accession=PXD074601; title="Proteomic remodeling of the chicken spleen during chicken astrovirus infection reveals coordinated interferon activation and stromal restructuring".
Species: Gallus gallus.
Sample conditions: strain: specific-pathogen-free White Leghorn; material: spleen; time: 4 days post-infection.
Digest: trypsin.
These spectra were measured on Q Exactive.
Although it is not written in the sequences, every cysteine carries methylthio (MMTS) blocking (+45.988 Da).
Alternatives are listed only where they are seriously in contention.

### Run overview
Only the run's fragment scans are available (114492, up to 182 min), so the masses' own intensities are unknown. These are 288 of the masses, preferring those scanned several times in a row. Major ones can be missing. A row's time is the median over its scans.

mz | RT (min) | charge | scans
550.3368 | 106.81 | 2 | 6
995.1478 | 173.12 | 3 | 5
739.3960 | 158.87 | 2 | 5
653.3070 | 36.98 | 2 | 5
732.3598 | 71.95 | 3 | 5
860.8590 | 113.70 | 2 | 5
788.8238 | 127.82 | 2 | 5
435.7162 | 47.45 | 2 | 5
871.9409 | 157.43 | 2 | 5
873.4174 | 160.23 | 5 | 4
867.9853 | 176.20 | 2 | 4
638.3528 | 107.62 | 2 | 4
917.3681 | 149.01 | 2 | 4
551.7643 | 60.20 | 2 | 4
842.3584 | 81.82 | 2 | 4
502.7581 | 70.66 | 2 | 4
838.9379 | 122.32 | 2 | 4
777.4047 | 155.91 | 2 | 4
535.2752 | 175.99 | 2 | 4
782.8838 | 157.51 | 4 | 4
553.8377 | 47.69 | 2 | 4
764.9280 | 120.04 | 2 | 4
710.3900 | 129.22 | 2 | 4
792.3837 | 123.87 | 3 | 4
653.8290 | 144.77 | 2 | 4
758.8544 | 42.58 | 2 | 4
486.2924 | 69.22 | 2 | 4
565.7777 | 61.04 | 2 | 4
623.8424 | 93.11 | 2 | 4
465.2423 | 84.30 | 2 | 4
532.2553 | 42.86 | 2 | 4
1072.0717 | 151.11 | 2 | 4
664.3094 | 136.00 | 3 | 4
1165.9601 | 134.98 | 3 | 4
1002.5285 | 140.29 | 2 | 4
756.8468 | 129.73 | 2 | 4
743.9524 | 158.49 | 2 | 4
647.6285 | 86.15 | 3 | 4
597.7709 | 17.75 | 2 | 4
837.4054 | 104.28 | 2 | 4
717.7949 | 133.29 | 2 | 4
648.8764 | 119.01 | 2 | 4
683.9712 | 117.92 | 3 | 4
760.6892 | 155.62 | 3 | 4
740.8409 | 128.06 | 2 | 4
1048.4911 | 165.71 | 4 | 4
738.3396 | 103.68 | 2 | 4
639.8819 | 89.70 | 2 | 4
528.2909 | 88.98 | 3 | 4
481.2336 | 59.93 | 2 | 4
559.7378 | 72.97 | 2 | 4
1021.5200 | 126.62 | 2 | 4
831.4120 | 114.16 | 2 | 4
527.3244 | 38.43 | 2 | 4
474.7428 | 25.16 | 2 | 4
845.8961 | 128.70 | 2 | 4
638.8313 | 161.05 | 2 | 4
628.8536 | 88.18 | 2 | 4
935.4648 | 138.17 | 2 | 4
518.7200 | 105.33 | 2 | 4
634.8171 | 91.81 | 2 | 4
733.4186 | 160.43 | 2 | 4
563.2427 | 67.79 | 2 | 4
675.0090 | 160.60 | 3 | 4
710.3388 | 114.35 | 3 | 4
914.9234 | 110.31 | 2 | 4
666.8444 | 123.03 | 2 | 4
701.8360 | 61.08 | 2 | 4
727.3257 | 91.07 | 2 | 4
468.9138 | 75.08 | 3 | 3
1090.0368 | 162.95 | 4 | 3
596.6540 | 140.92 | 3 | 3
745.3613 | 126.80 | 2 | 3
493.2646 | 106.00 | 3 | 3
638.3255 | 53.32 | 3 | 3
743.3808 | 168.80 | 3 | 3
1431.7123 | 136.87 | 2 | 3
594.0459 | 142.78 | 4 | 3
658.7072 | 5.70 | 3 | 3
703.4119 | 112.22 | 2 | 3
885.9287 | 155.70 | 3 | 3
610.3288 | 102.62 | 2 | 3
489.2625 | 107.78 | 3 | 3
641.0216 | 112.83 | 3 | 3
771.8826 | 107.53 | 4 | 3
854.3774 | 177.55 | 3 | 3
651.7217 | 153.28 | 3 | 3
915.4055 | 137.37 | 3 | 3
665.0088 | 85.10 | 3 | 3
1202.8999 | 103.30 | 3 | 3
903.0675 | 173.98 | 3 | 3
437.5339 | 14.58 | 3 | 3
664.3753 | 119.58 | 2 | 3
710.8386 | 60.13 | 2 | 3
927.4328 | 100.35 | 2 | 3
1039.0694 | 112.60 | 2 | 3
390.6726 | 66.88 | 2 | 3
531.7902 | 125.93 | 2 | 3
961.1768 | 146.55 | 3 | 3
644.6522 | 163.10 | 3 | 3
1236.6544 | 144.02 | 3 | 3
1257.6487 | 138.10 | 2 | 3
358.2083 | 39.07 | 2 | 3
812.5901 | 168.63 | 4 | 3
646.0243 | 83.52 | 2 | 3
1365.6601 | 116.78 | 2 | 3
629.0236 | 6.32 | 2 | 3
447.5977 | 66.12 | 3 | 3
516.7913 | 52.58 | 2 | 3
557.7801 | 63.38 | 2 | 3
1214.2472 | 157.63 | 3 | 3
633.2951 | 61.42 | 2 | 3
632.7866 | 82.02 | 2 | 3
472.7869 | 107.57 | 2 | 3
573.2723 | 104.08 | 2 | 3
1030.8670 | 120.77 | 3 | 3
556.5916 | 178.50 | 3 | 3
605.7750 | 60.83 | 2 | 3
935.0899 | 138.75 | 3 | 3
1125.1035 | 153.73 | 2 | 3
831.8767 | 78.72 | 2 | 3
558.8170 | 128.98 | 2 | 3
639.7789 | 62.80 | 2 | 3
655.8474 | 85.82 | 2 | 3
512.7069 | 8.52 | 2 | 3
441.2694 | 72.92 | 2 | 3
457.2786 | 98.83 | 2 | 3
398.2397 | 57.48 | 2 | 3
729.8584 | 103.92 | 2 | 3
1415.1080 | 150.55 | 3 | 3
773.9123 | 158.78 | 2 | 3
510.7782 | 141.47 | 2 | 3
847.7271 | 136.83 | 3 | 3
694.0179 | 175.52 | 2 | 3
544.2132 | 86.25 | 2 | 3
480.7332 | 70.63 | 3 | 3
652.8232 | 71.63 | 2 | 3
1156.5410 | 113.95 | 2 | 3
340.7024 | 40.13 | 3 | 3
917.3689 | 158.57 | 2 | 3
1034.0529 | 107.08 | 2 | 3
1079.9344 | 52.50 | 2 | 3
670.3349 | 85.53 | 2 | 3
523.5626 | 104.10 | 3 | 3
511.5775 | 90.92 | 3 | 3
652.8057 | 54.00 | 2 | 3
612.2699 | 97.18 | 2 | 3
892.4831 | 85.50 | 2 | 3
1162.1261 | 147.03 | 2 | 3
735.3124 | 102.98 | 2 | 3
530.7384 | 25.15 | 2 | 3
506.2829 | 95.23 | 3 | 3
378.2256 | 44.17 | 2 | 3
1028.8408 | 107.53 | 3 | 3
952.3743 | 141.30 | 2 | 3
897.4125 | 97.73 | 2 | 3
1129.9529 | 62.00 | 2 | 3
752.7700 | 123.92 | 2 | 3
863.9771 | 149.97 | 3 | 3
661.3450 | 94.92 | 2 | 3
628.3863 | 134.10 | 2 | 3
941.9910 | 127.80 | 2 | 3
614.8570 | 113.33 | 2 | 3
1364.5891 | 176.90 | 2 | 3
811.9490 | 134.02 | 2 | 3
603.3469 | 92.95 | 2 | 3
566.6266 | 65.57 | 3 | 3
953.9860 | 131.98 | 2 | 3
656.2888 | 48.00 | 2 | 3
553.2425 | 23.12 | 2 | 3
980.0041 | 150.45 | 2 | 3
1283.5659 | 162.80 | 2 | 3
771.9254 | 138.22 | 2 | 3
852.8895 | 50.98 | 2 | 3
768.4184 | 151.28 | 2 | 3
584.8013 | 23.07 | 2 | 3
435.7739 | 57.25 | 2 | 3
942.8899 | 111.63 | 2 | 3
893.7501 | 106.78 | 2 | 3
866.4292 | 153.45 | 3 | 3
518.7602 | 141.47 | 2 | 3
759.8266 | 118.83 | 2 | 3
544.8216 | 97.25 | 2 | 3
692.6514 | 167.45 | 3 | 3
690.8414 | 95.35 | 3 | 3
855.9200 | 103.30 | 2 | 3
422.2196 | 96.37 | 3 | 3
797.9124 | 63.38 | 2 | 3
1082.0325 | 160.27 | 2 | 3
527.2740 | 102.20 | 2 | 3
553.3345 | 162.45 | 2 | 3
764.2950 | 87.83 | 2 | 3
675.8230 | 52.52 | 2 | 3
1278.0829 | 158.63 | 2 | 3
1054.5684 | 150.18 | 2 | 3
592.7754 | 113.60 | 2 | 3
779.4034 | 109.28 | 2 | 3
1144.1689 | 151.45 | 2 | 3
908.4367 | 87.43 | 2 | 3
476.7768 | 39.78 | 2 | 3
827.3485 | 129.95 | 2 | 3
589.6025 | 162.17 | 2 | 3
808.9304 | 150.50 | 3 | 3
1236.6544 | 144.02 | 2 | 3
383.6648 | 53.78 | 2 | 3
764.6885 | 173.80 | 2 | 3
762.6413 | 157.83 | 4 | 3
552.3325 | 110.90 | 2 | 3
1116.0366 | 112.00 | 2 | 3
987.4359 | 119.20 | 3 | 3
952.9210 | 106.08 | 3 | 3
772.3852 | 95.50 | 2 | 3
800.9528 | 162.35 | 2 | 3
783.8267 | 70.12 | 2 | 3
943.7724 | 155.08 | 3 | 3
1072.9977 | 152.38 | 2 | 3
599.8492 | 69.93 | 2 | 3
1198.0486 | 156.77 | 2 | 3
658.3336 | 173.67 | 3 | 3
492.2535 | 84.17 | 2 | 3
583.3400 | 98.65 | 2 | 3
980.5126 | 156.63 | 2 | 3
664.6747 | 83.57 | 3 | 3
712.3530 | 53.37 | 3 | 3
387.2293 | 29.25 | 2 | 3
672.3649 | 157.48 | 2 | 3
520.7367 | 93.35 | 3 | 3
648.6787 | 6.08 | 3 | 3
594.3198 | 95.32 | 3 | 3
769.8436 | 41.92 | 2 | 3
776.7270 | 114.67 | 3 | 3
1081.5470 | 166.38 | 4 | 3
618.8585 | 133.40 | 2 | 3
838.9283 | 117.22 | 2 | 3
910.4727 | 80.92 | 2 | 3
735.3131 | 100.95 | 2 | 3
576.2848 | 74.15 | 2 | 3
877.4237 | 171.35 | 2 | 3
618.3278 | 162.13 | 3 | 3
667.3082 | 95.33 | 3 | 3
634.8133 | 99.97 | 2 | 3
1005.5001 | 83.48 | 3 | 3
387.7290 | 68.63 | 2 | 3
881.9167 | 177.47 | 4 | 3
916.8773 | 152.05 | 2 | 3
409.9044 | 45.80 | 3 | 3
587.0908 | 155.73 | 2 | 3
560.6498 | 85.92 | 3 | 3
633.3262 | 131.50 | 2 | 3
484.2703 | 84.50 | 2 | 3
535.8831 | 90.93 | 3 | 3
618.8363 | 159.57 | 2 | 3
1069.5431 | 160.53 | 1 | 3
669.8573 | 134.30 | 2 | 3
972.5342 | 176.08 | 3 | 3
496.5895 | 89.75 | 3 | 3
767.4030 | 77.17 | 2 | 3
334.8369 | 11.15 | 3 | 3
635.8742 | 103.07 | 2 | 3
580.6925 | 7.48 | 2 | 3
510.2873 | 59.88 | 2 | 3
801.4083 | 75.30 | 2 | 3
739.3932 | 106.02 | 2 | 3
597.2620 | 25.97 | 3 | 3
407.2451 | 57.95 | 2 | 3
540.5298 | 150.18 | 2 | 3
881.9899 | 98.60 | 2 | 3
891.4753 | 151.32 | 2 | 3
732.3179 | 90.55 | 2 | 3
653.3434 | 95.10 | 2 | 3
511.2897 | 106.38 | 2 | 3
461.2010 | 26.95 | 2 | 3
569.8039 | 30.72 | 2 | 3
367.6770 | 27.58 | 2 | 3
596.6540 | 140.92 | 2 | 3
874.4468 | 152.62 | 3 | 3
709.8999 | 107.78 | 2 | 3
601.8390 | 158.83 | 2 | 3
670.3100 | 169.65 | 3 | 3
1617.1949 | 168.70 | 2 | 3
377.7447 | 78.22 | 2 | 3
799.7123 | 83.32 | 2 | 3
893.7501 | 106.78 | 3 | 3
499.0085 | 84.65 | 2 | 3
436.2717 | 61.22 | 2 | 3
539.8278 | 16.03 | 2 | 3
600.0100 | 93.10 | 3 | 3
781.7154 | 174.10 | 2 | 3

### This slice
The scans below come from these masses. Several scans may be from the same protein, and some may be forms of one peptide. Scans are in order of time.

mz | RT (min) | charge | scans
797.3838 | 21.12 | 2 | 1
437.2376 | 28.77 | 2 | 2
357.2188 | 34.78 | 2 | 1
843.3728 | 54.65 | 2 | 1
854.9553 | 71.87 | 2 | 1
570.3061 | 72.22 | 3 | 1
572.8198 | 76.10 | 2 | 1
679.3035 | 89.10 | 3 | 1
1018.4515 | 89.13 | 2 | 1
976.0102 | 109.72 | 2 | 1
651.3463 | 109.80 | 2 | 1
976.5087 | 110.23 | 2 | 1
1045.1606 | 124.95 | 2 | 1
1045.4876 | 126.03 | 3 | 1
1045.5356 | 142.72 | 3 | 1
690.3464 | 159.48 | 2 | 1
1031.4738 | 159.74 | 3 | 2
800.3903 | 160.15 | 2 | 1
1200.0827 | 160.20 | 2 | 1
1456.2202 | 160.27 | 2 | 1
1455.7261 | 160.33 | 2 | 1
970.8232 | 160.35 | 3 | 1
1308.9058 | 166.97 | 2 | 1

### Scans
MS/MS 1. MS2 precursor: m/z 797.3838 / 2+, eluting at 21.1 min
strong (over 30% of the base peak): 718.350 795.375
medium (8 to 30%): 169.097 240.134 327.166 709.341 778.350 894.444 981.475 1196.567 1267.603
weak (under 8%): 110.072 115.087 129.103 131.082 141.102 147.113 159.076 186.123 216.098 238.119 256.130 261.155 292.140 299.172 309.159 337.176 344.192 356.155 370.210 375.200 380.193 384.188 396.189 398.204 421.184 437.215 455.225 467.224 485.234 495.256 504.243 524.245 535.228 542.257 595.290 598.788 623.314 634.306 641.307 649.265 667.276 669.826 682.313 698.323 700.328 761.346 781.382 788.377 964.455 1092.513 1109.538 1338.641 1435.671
Candidates:
1. ASPAASQSVPGHENNK (99%)
Peak annotations: {"110.072": "imm. H", "129.103": "y1-H2O", "131.082": "a2", "141.102": "internal PA-CO", "147.113": "y1", "159.076": "b2", "169.097": "internal PA", "216.098": "internal SQ", "238.119": "b3-H2O", "240.134": "internal PAA", "256.130": "b3", "261.155": "y2", "292.140": "internal PGH", "299.172": "a4", "309.159": "b4-H2O", "327.166": "b4", "370.210": "a5", "375.200": "y3", "380.193": "b5-H2O", "398.204": "b5", "421.184": "internal PGHE", "455.225": "internal PAASQ", "467.224": "b6-H2O", "485.234": "b6", "504.243": "y4", "535.228": "internal PGHEN", "542.257": "internal PAASQS", "595.290": "b7-H2O", "598.788": "y11^2", "634.306": "y12^2", "641.307": "y5", "649.265": "internal PGHENN", "669.826": "y13^2", "682.313": "b8-H2O", "698.323": "y6", "700.328": "b8", "709.341": "y14-H2O^2", "718.350": "y14^2", "778.350": "y7-NH3", "781.382": "b9-H2O", "788.377": "precursor-H2O^2", "795.375": "y7", "894.444": "y8", "964.455": "y9-NH3", "981.475": "y9", "1092.513": "y10-NH3", "1109.538": "y10", "1196.567": "y11", "1267.603": "y12", "1338.641": "y13"}

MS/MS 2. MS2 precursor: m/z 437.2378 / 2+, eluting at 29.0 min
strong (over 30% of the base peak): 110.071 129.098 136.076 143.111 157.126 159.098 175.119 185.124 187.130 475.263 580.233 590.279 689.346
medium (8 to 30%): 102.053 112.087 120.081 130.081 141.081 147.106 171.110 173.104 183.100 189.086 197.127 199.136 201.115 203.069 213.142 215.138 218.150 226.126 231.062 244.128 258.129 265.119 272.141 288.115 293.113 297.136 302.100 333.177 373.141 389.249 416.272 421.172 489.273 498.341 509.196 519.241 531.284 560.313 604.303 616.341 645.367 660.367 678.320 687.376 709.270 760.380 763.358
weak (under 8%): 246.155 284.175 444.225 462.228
Candidates:
1. LAVAGEDAK (90%)
Peak annotations: {"102.053": "imm. E", "218.150": "y2", "333.177": "y3", "519.241": "y5", "590.279": "y6", "689.346": "y7", "760.380": "y8"}

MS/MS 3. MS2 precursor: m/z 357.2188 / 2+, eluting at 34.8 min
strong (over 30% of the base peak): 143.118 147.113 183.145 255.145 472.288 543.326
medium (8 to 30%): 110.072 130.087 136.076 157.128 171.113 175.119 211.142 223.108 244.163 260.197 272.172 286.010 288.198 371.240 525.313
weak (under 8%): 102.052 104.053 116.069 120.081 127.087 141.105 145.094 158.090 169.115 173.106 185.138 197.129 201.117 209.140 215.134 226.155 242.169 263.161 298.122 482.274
Candidates:
1. GLATVPR (85%)
Peak annotations: {"143.118": "a2", "158.090": "y1-NH3", "171.113": "b2", "175.119": "y1", "197.129": "internal VP", "255.145": "y2-NH3", "263.161": "y5-H2O^2", "272.172": "y2", "371.240": "y3", "472.288": "y4", "525.313": "y5-H2O", "543.326": "y5"}

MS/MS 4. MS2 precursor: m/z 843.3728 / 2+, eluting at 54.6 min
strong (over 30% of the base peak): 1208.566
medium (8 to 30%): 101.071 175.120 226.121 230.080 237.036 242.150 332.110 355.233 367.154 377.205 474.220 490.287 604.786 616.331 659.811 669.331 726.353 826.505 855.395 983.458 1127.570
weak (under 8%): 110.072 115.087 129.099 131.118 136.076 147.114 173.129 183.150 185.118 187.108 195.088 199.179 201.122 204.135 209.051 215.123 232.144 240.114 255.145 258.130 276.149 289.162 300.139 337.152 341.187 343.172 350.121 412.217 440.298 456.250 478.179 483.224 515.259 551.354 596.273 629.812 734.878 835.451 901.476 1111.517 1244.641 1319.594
Candidates:
1. CSLQPQQEGPGPEGGR (99%)
Peak annotations: {"101.071": "imm. Q", "173.129": "internal SL-CO", "175.120": "y1", "201.122": "internal SL", "232.144": "y2", "237.036": "b2", "242.150": "internal LQ", "289.162": "y3", "332.110": "b3-H2O", "350.121": "b3", "478.179": "b4", "483.224": "y10-H2O^2", "515.259": "y5", "596.273": "y12-NH3^2", "604.786": "y12^2", "659.811": "y13-H2O^2", "669.331": "y7", "726.353": "y8", "855.395": "y9", "983.458": "y10", "1111.517": "y11", "1208.566": "y12", "1319.594": "y13-NH3"}

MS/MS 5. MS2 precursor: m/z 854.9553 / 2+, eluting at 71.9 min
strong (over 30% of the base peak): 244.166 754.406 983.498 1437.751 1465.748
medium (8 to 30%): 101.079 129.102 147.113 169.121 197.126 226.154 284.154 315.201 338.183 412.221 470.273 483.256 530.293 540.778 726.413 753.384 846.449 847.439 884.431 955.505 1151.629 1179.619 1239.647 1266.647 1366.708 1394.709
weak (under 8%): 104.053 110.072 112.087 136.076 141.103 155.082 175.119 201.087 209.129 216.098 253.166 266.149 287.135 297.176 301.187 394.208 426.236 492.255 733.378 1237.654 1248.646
Candidates:
1. AELRPADMVPVSQAPK (99%)
Peak annotations: {"104.053": "imm. M", "112.087": "imm. R-NH3", "129.102": "y1-H2O", "147.113": "y1", "201.087": "b2", "216.098": "internal SQ", "226.154": "y2-H2O", "244.166": "y2", "287.135": "internal SQA", "315.201": "y3", "412.221": "internal PVSQ", "426.236": "y4-NH3", "470.273": "b4", "483.256": "internal PVSQA", "492.255": "b9^2", "530.293": "y5", "540.778": "b10^2", "726.413": "y7", "733.378": "b14^2", "753.384": "b7", "846.449": "precursor-NH3^2", "884.431": "b8", "955.505": "a9", "983.498": "b9", "1151.629": "a11", "1179.619": "b11", "1239.647": "y12", "1248.646": "b12-H2O", "1266.647": "b12", "1366.708": "a13", "1394.709": "b13", "1437.751": "a14", "1465.748": "b14"}

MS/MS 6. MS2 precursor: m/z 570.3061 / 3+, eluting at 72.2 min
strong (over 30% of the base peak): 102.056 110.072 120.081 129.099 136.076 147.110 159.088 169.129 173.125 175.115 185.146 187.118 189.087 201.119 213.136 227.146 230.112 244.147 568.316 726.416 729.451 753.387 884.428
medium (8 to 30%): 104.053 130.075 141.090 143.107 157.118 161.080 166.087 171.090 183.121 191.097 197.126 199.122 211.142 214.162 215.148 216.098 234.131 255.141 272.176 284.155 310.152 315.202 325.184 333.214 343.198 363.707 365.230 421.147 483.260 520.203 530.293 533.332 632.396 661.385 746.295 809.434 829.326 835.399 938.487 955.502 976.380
The same neutral mass as scan 5, at another charge and at about the same time. Shared peaks include that scan's b7, b8, y3, y5 and y7.
Candidates:
1. AELRPADMVPVSQAPK (90%)
Peak annotations: {"102.056": "imm. E", "104.053": "imm. M", "315.202": "y3", "363.707": "y7^2", "530.293": "y5", "726.416": "y7", "753.387": "b7", "884.428": "b8"}

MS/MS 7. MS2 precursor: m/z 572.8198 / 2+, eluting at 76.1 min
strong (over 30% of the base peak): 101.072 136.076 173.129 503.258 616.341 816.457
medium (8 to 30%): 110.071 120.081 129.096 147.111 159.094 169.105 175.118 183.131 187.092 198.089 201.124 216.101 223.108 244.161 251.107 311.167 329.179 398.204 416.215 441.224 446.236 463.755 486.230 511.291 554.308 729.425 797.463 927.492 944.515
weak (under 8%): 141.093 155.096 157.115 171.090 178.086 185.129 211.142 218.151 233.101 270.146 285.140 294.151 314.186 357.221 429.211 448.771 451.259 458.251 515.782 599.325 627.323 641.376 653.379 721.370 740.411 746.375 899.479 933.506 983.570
Candidates:
1. SLQSILGPSSR (99%)
Peak annotations: {"101.072": "imm. Q", "173.129": "a2", "175.118": "y1", "201.124": "b2", "329.179": "b3", "398.204": "b4-H2O", "416.215": "b4", "429.211": "y4-NH3", "446.236": "y4", "463.755": "y9-H2O^2", "486.230": "y5-NH3", "503.258": "y5", "511.291": "b5-H2O", "616.341": "y6", "729.425": "y7", "816.457": "y8", "927.492": "y9-NH3", "944.515": "y9"}

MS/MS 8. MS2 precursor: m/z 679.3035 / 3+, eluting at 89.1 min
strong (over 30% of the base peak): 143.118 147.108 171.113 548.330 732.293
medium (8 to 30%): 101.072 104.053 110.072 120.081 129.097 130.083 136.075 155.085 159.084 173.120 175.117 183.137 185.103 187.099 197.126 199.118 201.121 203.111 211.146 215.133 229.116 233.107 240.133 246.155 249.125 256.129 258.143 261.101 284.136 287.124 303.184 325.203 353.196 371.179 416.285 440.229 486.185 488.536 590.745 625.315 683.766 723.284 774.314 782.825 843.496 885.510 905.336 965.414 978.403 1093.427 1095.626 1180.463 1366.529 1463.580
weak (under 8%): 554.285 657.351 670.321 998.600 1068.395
Candidates:
1. GLSLTTPGESDGFCANHQR (99%)
Peak annotations: {"101.072": "imm. Q", "110.072": "imm. H", "120.081": "imm. F", "143.118": "a2", "171.113": "b2", "175.117": "y1", "201.121": "internal LS", "240.133": "b3-H2O", "256.129": "internal TPG", "258.143": "b3", "486.185": "internal PGESD", "554.285": "y4", "625.315": "y5", "683.766": "y12^2", "723.284": "y13-H2O^2", "732.293": "y13^2", "774.314": "y6", "782.825": "y14^2", "978.403": "y8", "1093.427": "y9", "1180.463": "y10", "1366.529": "y12", "1463.580": "y13"}

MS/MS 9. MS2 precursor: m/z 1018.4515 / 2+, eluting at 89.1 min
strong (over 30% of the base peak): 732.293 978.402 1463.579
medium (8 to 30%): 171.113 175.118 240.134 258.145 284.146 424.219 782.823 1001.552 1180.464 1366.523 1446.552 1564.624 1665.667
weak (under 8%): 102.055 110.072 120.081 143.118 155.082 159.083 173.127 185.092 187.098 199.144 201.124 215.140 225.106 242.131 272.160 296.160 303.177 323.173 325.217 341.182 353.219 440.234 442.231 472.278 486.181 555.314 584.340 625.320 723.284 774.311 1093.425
The same neutral mass as scan 8, at another charge and at about the same time. The peaks in common include that scan's y6, y8, y9, y10, y12, y13, y13^2 and y14^2.
Candidates:
1. GLSLTTPGESDGFCANHQR (99%)
Peak annotations: {"102.055": "imm. E", "110.072": "imm. H", "120.081": "imm. F", "143.118": "a2", "155.082": "internal PG", "171.113": "b2", "173.127": "internal LS-CO", "175.118": "y1", "201.124": "internal LS", "215.140": "internal LT", "240.134": "b3-H2O", "258.145": "b3", "303.177": "y2", "353.219": "b4-H2O", "440.234": "y3", "472.278": "b5", "486.181": "internal PGESD", "555.314": "b6-H2O", "625.320": "y5", "723.284": "y13-H2O^2", "732.293": "y13^2", "774.311": "y6", "782.823": "y14^2", "978.402": "y8", "1093.425": "y9", "1180.464": "y10", "1366.523": "y12", "1446.552": "y13-NH3", "1463.579": "y13", "1564.624": "y14", "1665.667": "y15"}

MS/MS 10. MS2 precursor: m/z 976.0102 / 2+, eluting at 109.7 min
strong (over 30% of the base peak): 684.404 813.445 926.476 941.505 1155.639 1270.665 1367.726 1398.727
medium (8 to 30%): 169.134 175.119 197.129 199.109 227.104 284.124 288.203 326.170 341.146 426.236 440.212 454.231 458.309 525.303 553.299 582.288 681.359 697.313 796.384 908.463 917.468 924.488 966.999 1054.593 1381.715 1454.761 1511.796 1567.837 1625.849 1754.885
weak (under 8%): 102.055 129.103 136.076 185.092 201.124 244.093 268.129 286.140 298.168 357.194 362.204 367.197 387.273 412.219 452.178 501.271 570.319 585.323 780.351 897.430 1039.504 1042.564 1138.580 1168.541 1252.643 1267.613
Candidates:
1. VPEGGLQDTLQEPEAVLR (99%)
Peak annotations: {"102.055": "imm. E", "169.134": "a2", "175.119": "y1", "197.129": "b2", "199.109": "internal PE-CO", "227.104": "internal PE", "244.093": "internal QD", "284.124": "internal PEG", "288.203": "y2", "326.170": "b3", "341.146": "internal PEGG", "387.273": "y3", "412.219": "a5", "440.212": "b5", "454.231": "internal PEGGL", "458.309": "y4", "525.303": "a6", "553.299": "b6", "570.319": "y5-NH3", "582.288": "internal PEGGLQ", "681.359": "b7", "684.404": "y6", "796.384": "b8", "813.445": "y7", "897.430": "b9", "917.468": "y17-H2O^2", "924.488": "y8-NH3", "926.476": "y17^2", "941.505": "y8", "966.999": "precursor-H2O^2", "1054.593": "y9", "1138.580": "b11", "1155.639": "y10", "1252.643": "y11-H2O", "1267.613": "b12", "1270.665": "y11", "1398.727": "y12", "1511.796": "y13", "1625.849": "y15", "1754.885": "y16"}

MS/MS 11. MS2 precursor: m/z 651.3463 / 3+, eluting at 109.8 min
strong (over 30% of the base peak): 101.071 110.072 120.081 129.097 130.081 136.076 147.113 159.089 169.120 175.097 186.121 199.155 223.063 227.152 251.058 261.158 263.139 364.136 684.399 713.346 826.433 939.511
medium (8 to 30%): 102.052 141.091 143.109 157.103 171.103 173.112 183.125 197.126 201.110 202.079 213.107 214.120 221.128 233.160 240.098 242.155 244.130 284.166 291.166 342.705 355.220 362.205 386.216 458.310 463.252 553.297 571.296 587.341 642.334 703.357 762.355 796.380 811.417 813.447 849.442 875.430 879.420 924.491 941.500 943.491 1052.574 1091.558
Candidates:
1. VPEGGLQDTLQEPEAVLR via the M+1 peak (90%)
Peak annotations: {"101.071": "imm. Q", "197.126": "b2", "342.705": "y6^2", "458.310": "y4", "553.297": "b6", "587.341": "y5", "684.399": "y6", "796.380": "b8", "813.447": "y7", "879.420": "b9-H2O", "924.491": "y8-NH3", "941.500": "y8"}

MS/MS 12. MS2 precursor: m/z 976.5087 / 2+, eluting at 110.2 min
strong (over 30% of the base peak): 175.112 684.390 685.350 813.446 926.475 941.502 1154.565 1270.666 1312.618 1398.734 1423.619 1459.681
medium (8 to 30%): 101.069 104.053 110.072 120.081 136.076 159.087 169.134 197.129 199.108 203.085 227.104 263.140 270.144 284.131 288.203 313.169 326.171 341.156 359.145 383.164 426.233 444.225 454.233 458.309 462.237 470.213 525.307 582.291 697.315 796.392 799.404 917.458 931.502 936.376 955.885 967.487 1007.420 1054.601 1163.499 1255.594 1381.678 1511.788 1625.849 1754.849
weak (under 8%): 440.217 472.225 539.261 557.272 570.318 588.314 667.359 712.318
Candidates:
1. VPEGGLQDTLQEPEAVLR via the M+1 peak (99%)
Peak annotations: {"169.134": "a2", "197.129": "b2", "288.203": "y2", "326.171": "b3", "440.217": "b5", "454.233": "internal PEGGL", "458.309": "y4", "570.318": "y5-NH3", "582.291": "internal PEGGLQ", "796.392": "b8", "813.446": "y7", "917.458": "y17-H2O^2", "926.475": "y17^2", "941.502": "y8", "967.487": "precursor-NH3^2", "1054.601": "y9", "1270.666": "y11", "1381.678": "y12-NH3", "1398.734": "y12", "1511.788": "y13", "1625.849": "y15"}

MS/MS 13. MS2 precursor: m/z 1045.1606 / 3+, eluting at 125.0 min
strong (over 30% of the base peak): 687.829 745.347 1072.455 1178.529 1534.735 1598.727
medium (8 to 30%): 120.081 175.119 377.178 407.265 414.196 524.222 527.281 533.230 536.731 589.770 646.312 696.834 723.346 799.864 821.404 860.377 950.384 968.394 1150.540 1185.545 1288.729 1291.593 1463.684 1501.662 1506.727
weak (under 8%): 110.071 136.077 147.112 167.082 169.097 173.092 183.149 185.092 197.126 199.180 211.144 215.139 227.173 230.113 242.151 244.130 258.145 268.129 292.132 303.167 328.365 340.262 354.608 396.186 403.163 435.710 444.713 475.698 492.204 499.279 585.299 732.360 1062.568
Candidates:
1. RPTETFCSPLITAAPSTQLPDDGPVDSDR via the M+1 peak (99%)
Peak annotations: {"120.081": "imm. F", "167.082": "internal SP-H2O", "169.097": "internal AP", "173.092": "internal TA", "175.119": "y1", "183.149": "internal PL-CO", "185.092": "internal SP", "197.126": "internal PV", "199.180": "internal LI-CO", "211.144": "internal PL", "215.139": "internal IT", "227.173": "internal LI", "230.113": "internal TQ", "242.151": "internal QL", "244.130": "internal TAA", "377.178": "y3", "414.196": "internal PSTQ", "475.698": "b8-H2O^2", "492.204": "y4", "524.222": "b9-H2O^2", "527.281": "internal PSTQL", "533.230": "b9^2", "536.731": "y10^2", "585.299": "b5", "589.770": "b10^2", "646.312": "b11^2", "687.829": "b12-H2O^2", "696.834": "b12^2", "723.346": "b13-H2O^2", "732.360": "b6", "745.347": "y7", "799.864": "y15^2", "860.377": "y8", "950.384": "b8-H2O", "968.394": "b8", "1072.455": "y10", "1150.540": "a10", "1178.529": "b10", "1185.545": "y11", "1463.684": "b13", "1501.662": "y14", "1534.735": "b14", "1598.727": "y15"}

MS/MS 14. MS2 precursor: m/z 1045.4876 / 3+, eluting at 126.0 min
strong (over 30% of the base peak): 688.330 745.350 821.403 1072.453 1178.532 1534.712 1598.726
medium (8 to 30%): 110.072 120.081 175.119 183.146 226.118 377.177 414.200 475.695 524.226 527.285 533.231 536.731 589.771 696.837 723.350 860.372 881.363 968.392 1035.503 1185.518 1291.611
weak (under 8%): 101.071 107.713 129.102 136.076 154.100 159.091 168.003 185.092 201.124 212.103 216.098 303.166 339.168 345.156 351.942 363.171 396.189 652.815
Candidates:
1. RPTETFCSPLITAAPSTQLPDDGPVDSDR via the M+2 peak (85%)
2. RPTETFCSPLITAAPSTQ(+0.98)LPDDGPVDSDR via the M+1 peak (5%)
The 1 Da shift has two readings: isotope or deamidation.
Peak annotations, assuming the first: {"101.071": "imm. Q", "120.081": "imm. F", "175.119": "y1", "185.092": "internal SP", "377.177": "y3", "414.200": "internal PSTQ", "475.695": "b8-H2O^2", "524.226": "b9-H2O^2", "527.285": "internal PSTQL", "533.231": "b9^2", "536.731": "y10^2", "589.771": "b10^2", "688.330": "y6", "696.837": "b12^2", "723.350": "b13-H2O^2", "745.350": "y7", "860.372": "y8", "881.363": "b7", "968.392": "b8", "1072.453": "y10", "1178.532": "b10", "1291.611": "b11", "1598.726": "y15"}

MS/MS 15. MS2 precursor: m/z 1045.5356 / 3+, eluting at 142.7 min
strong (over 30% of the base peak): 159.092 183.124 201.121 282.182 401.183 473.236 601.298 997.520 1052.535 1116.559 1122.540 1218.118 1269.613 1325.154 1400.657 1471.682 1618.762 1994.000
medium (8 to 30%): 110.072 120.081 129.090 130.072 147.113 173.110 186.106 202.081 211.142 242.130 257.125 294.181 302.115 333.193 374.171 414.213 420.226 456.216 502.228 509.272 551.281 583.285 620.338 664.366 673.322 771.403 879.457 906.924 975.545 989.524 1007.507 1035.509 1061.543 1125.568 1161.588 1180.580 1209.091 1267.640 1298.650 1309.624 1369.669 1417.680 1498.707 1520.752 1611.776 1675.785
Candidates:
1. VTVWDVGQQQPLTALEAHGDQLQSLSWK (99%)
Peak annotations: {"110.072": "imm. H", "147.113": "y1", "159.092": "imm. W", "201.121": "b2", "211.142": "internal PL", "257.125": "internal QQ", "282.182": "b3-H2O", "302.115": "internal WD", "333.193": "y2", "401.183": "internal VWD", "420.226": "y3", "502.228": "internal TVWD", "583.285": "b5-H2O", "601.298": "b5", "620.338": "y5", "989.524": "y8", "997.520": "y18^2", "1007.507": "b19-NH3^2", "1052.535": "y19-H2O^2", "1061.543": "y19^2", "1116.559": "y20-H2O^2", "1125.568": "y20^2", "1161.588": "y10", "1180.580": "y21-H2O^2", "1209.091": "y22-H2O^2", "1218.118": "y22^2", "1267.640": "y23^2", "1298.650": "y11", "1325.154": "y24^2", "1369.669": "y12", "1498.707": "y13", "1611.776": "y14", "1994.000": "y18"}
Probably mixed in: ATSNVFAMFDQSQIQEFK, 2+, precursor 1046.00. Ions: y2 294.181, b5 473.236, y4 551.281, y5 664.366, y7 879.457, y9 1122.540, y10 1269.613, y12 1471.682

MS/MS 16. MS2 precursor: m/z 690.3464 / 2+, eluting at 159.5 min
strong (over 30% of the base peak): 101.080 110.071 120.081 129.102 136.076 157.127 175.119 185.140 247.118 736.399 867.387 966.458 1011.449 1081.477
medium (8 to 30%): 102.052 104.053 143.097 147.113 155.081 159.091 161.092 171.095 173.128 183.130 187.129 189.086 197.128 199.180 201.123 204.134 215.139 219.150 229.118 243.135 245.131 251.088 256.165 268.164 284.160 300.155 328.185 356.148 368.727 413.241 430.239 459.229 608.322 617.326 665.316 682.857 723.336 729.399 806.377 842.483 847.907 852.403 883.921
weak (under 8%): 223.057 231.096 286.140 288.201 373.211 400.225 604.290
Candidates:
1. LALDVMACEVLR via the M+1 peak (99%)
Peak annotations: {"104.053": "imm. M", "175.119": "y1", "288.201": "y2", "413.241": "b4", "665.316": "y5", "867.387": "y7", "966.458": "y8", "1081.477": "y9"}

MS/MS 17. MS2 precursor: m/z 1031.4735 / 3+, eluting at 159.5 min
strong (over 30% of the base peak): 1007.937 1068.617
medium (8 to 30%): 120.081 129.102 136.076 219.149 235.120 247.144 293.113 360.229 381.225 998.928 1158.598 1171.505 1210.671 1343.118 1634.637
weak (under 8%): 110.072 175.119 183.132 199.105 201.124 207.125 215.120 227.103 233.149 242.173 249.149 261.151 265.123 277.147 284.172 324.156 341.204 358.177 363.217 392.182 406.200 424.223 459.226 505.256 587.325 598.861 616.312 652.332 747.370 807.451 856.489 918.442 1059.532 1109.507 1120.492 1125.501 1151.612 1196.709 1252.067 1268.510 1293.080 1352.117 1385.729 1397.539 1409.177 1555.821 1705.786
Candidates:
1. VFLYEVTPEPPYFLECNSFTSSDPHK (90%)
Peak annotations: {"110.072": "imm. H", "120.081": "imm. F", "129.102": "y1-H2O", "136.076": "imm. Y", "201.124": "internal VT", "207.125": "internal PH-CO", "219.149": "a2", "227.103": "internal PE", "235.120": "internal PH", "247.144": "b2", "284.172": "y2", "293.113": "internal YE", "324.156": "internal PEP", "358.177": "internal PPY", "360.229": "b3", "363.217": "y3-H2O", "381.225": "y3", "392.182": "internal YEV", "406.200": "internal LYE", "424.223": "internal FLY", "652.332": "b5", "747.370": "internal PPYFLE", "918.442": "y8", "998.928": "y17-H2O^2", "1007.937": "y17^2", "1171.505": "y20^2", "1268.510": "y11", "1397.539": "y12"}

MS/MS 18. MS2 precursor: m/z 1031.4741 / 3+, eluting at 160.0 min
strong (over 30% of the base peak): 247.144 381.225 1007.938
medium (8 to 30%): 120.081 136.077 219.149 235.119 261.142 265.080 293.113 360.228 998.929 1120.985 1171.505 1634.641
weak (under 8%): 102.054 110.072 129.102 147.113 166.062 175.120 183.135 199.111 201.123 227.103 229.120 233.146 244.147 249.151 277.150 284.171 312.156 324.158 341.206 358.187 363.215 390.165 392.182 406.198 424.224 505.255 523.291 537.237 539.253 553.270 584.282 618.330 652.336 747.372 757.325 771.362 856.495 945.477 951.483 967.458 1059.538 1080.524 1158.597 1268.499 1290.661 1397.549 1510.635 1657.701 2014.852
The same precursor as scan 17. The peaks in common include scan 17's b3, b5, y2, y3, y11, y12, y17^2 and y20^2.
Candidates:
1. VFLYEVTPEPPYFLECNSFTSSDPHK (99%)
Peak annotations: {"102.054": "imm. E", "110.072": "imm. H", "120.081": "imm. F", "129.102": "y1-H2O", "136.077": "imm. Y", "147.113": "y1", "201.123": "internal VT", "219.149": "a2", "227.103": "internal PE", "229.120": "internal EV", "235.119": "internal PH", "247.144": "b2", "284.171": "y2", "293.113": "internal YE", "324.158": "internal PEP", "360.228": "b3", "363.215": "y3-H2O", "381.225": "y3", "392.182": "internal YEV", "406.198": "internal LYE", "424.224": "internal FLY", "523.291": "b4", "553.270": "internal FLYE", "618.330": "internal PPYFL", "652.336": "b5", "747.372": "internal PPYFLE", "771.362": "y7", "998.929": "y17-H2O^2", "1007.938": "y17^2", "1120.985": "y19^2", "1171.505": "y20^2", "1268.499": "y11", "1397.549": "y12", "1510.635": "y13", "1657.701": "y14", "2014.852": "y17"}

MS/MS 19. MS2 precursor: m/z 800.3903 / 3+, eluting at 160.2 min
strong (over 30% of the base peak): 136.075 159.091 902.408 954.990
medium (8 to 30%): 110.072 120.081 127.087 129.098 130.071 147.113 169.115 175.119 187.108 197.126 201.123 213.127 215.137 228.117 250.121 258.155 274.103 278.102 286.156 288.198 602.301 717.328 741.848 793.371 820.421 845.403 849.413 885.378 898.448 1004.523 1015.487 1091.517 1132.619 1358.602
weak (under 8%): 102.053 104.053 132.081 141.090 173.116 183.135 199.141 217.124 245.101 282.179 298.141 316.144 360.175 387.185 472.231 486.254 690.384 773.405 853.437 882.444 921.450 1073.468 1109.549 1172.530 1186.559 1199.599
Candidates:
1. VWWEPALSASAWLGGADGQQNR (90%)
Peak annotations: {"102.053": "imm. E", "159.091": "imm. W", "175.119": "y1", "282.179": "internal PAL", "286.156": "b2", "298.141": "internal EPA", "472.231": "b3", "602.301": "y5", "717.328": "y6", "882.444": "b7", "885.378": "y9-NH3", "902.408": "y9", "1015.487": "y10", "1109.549": "b10-H2O"}

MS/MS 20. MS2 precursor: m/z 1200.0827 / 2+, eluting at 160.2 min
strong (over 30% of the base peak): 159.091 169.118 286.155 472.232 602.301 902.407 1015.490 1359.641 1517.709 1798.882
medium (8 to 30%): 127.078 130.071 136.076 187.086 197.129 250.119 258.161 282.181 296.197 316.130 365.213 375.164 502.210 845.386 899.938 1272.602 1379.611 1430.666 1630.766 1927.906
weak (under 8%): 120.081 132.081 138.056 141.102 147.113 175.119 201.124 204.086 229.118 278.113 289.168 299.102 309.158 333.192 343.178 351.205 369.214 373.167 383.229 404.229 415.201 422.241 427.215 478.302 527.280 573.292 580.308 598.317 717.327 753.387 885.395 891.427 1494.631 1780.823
The same neutral mass as scan 19, at another charge and at about the same time. The peaks in common include that scan's b2, b3, y1, y5, y6, y9 and y10.
Candidates:
1. VWWEPALSASAWLGGADGQQNR (99%)
Peak annotations: {"159.091": "imm. W", "175.119": "y1", "201.124": "internal LS", "258.161": "a2", "282.181": "internal PAL", "286.155": "b2", "316.130": "internal WE", "369.214": "internal PALS", "373.167": "internal WW", "472.232": "b3", "502.210": "internal WWE", "527.280": "internal PALSAS", "602.301": "y5", "717.327": "y6", "845.386": "y8", "891.427": "y18-NH3^2", "899.938": "y18^2", "902.407": "y9", "1015.490": "y10", "1272.602": "y12", "1359.641": "y13", "1430.666": "y14", "1517.709": "y15", "1798.882": "y18", "1927.906": "y19"}

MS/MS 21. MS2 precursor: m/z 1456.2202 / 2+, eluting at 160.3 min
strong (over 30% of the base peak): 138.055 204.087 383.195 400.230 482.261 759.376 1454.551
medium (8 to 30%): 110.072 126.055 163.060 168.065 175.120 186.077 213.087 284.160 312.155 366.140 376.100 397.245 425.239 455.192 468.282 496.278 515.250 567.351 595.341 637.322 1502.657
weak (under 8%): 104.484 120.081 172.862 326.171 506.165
Candidates:
1. LPDVAVPTIQN(+0.98)GAAVSDLSWDPFDPQR via the M+2 peak (85%)
2. LPDVAVPTIQ(+0.98)NGAAVSDLSWDPFDPQR via the M+2 peak (5%)
Peak annotations, assuming the first: {"120.081": "imm. F", "175.120": "y1", "312.155": "internal PDV", "326.171": "b3", "383.195": "internal PDVA", "397.245": "a4", "400.230": "y3", "425.239": "b4", "468.282": "a5", "482.261": "internal PDVAV", "496.278": "b5", "515.250": "y4", "567.351": "a6", "595.341": "b6", "759.376": "y6"}

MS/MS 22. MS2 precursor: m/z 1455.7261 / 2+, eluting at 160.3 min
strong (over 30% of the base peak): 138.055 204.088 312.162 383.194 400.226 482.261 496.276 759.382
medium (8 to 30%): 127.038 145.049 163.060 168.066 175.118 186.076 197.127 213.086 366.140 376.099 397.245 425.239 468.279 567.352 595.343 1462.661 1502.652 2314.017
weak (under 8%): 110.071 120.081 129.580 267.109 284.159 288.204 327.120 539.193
Candidates:
1. LPDVAVPTIQN(+0.98)GAAVSDLSWDPFDPQR via the M+1 peak (45%)
2. LPDVAVPTIQNGAAVSDLSWDPFDPQR via the M+2 peak (45%)
The 1 Da shift has two readings: isotope or deamidation.
Peak annotations, assuming the first: {"120.081": "imm. F", "175.118": "y1", "383.194": "internal PDVA", "397.245": "a4", "400.226": "y3", "425.239": "b4", "468.279": "a5", "482.261": "internal PDVAV", "496.276": "b5", "567.352": "a6", "595.343": "b6", "759.382": "y6", "1462.661": "y12"}

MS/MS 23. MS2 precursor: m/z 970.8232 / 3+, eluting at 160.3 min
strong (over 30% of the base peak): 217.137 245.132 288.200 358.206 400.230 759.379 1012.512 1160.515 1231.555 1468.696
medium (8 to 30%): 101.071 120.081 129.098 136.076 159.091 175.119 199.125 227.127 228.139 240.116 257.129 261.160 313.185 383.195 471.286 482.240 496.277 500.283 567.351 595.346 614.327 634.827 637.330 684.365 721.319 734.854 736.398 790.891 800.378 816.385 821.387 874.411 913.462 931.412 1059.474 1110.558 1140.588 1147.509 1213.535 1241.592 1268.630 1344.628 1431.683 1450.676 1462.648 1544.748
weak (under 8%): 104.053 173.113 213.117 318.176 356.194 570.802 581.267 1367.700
Candidates:
1. LPDVAVPTIQNGAAVSDLSWDPFDPQR via the M+2 peak (80%)
2. LPDVAVPTIQN(+0.98)GAAVSDLSWDPFDPQR via the M+1 peak (5%)
The 1 Da shift has two readings: isotope or deamidation.
Peak annotations, assuming the first: {"101.071": "imm. Q", "120.081": "imm. F", "159.091": "imm. W", "175.119": "y1", "400.230": "y3", "496.277": "b5", "567.351": "a6", "595.346": "b6", "759.379": "y6", "874.411": "y7", "1147.509": "y9", "1462.648": "y12"}

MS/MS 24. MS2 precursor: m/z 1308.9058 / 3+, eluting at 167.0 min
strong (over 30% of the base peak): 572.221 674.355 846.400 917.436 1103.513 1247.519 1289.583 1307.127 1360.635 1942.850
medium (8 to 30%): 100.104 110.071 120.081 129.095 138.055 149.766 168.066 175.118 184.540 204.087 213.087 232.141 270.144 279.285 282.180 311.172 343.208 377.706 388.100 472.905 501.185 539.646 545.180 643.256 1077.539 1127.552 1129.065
Candidates:
1. SNQEFHEDLFPDCAGMLPATDAQAWWAGDSQQVGR via the M+1 peak (90%)
Peak annotations: {"110.071": "imm. H", "120.081": "imm. F", "175.118": "y1", "213.087": "internal PD", "232.141": "y2", "270.144": "internal PAT", "282.180": "internal LPA", "674.355": "y6", "846.400": "y8", "917.436": "y9", "1103.513": "y10", "1247.519": "b10", "1289.583": "y11", "1360.635": "y12"}

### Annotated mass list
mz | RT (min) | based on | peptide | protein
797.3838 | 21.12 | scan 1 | ASPAASQSVPGHENNK | CORO7
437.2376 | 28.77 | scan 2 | LAVAGEDAK | CORO7
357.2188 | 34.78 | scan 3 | GLATVPR | CORO7
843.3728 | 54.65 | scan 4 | CSLQPQQEGPGPEGGR | CORO7
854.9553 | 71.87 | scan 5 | AELRPADMVPVSQAPK | CORO7
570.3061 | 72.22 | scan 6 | AELRPADMVPVSQAPK | CORO7
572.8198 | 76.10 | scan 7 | SLQSILGPSSR | CORO7
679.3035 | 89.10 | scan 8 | GLSLTTPGESDGFCANHQR | CORO7
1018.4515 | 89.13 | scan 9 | GLSLTTPGESDGFCANHQR | CORO7
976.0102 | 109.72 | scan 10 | VPEGGLQDTLQEPEAVLR | CORO7
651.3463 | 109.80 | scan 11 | VPEGGLQDTLQEPEAVLR via the M+1 peak | CORO7
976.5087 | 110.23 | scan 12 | VPEGGLQDTLQEPEAVLR via the M+1 peak | CORO7
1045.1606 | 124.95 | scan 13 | RPTETFCSPLITAAPSTQLPDDGPVDSDR via the M+1 peak | CORO7
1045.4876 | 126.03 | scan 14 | RPTETFCSPLITAAPSTQLPDDGPVDSDR via the M+2 peak | CORO7
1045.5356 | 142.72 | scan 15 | VTVWDVGQQQPLTALEAHGDQLQSLSWK | CORO7
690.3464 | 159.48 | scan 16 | LALDVMACEVLR via the M+1 peak | CORO7
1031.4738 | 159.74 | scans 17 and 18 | VFLYEVTPEPPYFLECNSFTSSDPHK | CORO7
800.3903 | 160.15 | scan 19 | VWWEPALSASAWLGGADGQQNR | CORO7
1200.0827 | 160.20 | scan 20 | VWWEPALSASAWLGGADGQQNR | CORO7
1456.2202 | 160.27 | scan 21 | LPDVAVPTIQN(+0.98)GAAVSDLSWDPFDPQR via the M+2 peak | CORO7
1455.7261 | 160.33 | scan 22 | LPDVAVPTIQN(+0.98)GAAVSDLSWDPFDPQR via the M+1 peak (uncertain) | CORO7
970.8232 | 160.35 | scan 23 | LPDVAVPTIQNGAAVSDLSWDPFDPQR via the M+2 peak (uncertain) | CORO7
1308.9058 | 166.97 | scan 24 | SNQEFHEDLFPDCAGMLPATDAQAWWAGDSQQVGR via the M+1 peak | CORO7

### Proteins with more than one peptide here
- Scans 1, 2, 3, 4, 5, 6, 7, 8, 9, 10, 11, 12, 13, 14, 15, 16, 17, 18, 19, 20, 21, 22, 23 and 24: 15 peptides of Coronin (CORO7, A0A8V0Z487). These scans cover residues 150-177, 199-214, 311-329, 349-383, 391-419, 460-470, 490-508, 531-566, 572-589, 666-681, 753-778 and 831-868 of its 923 residues.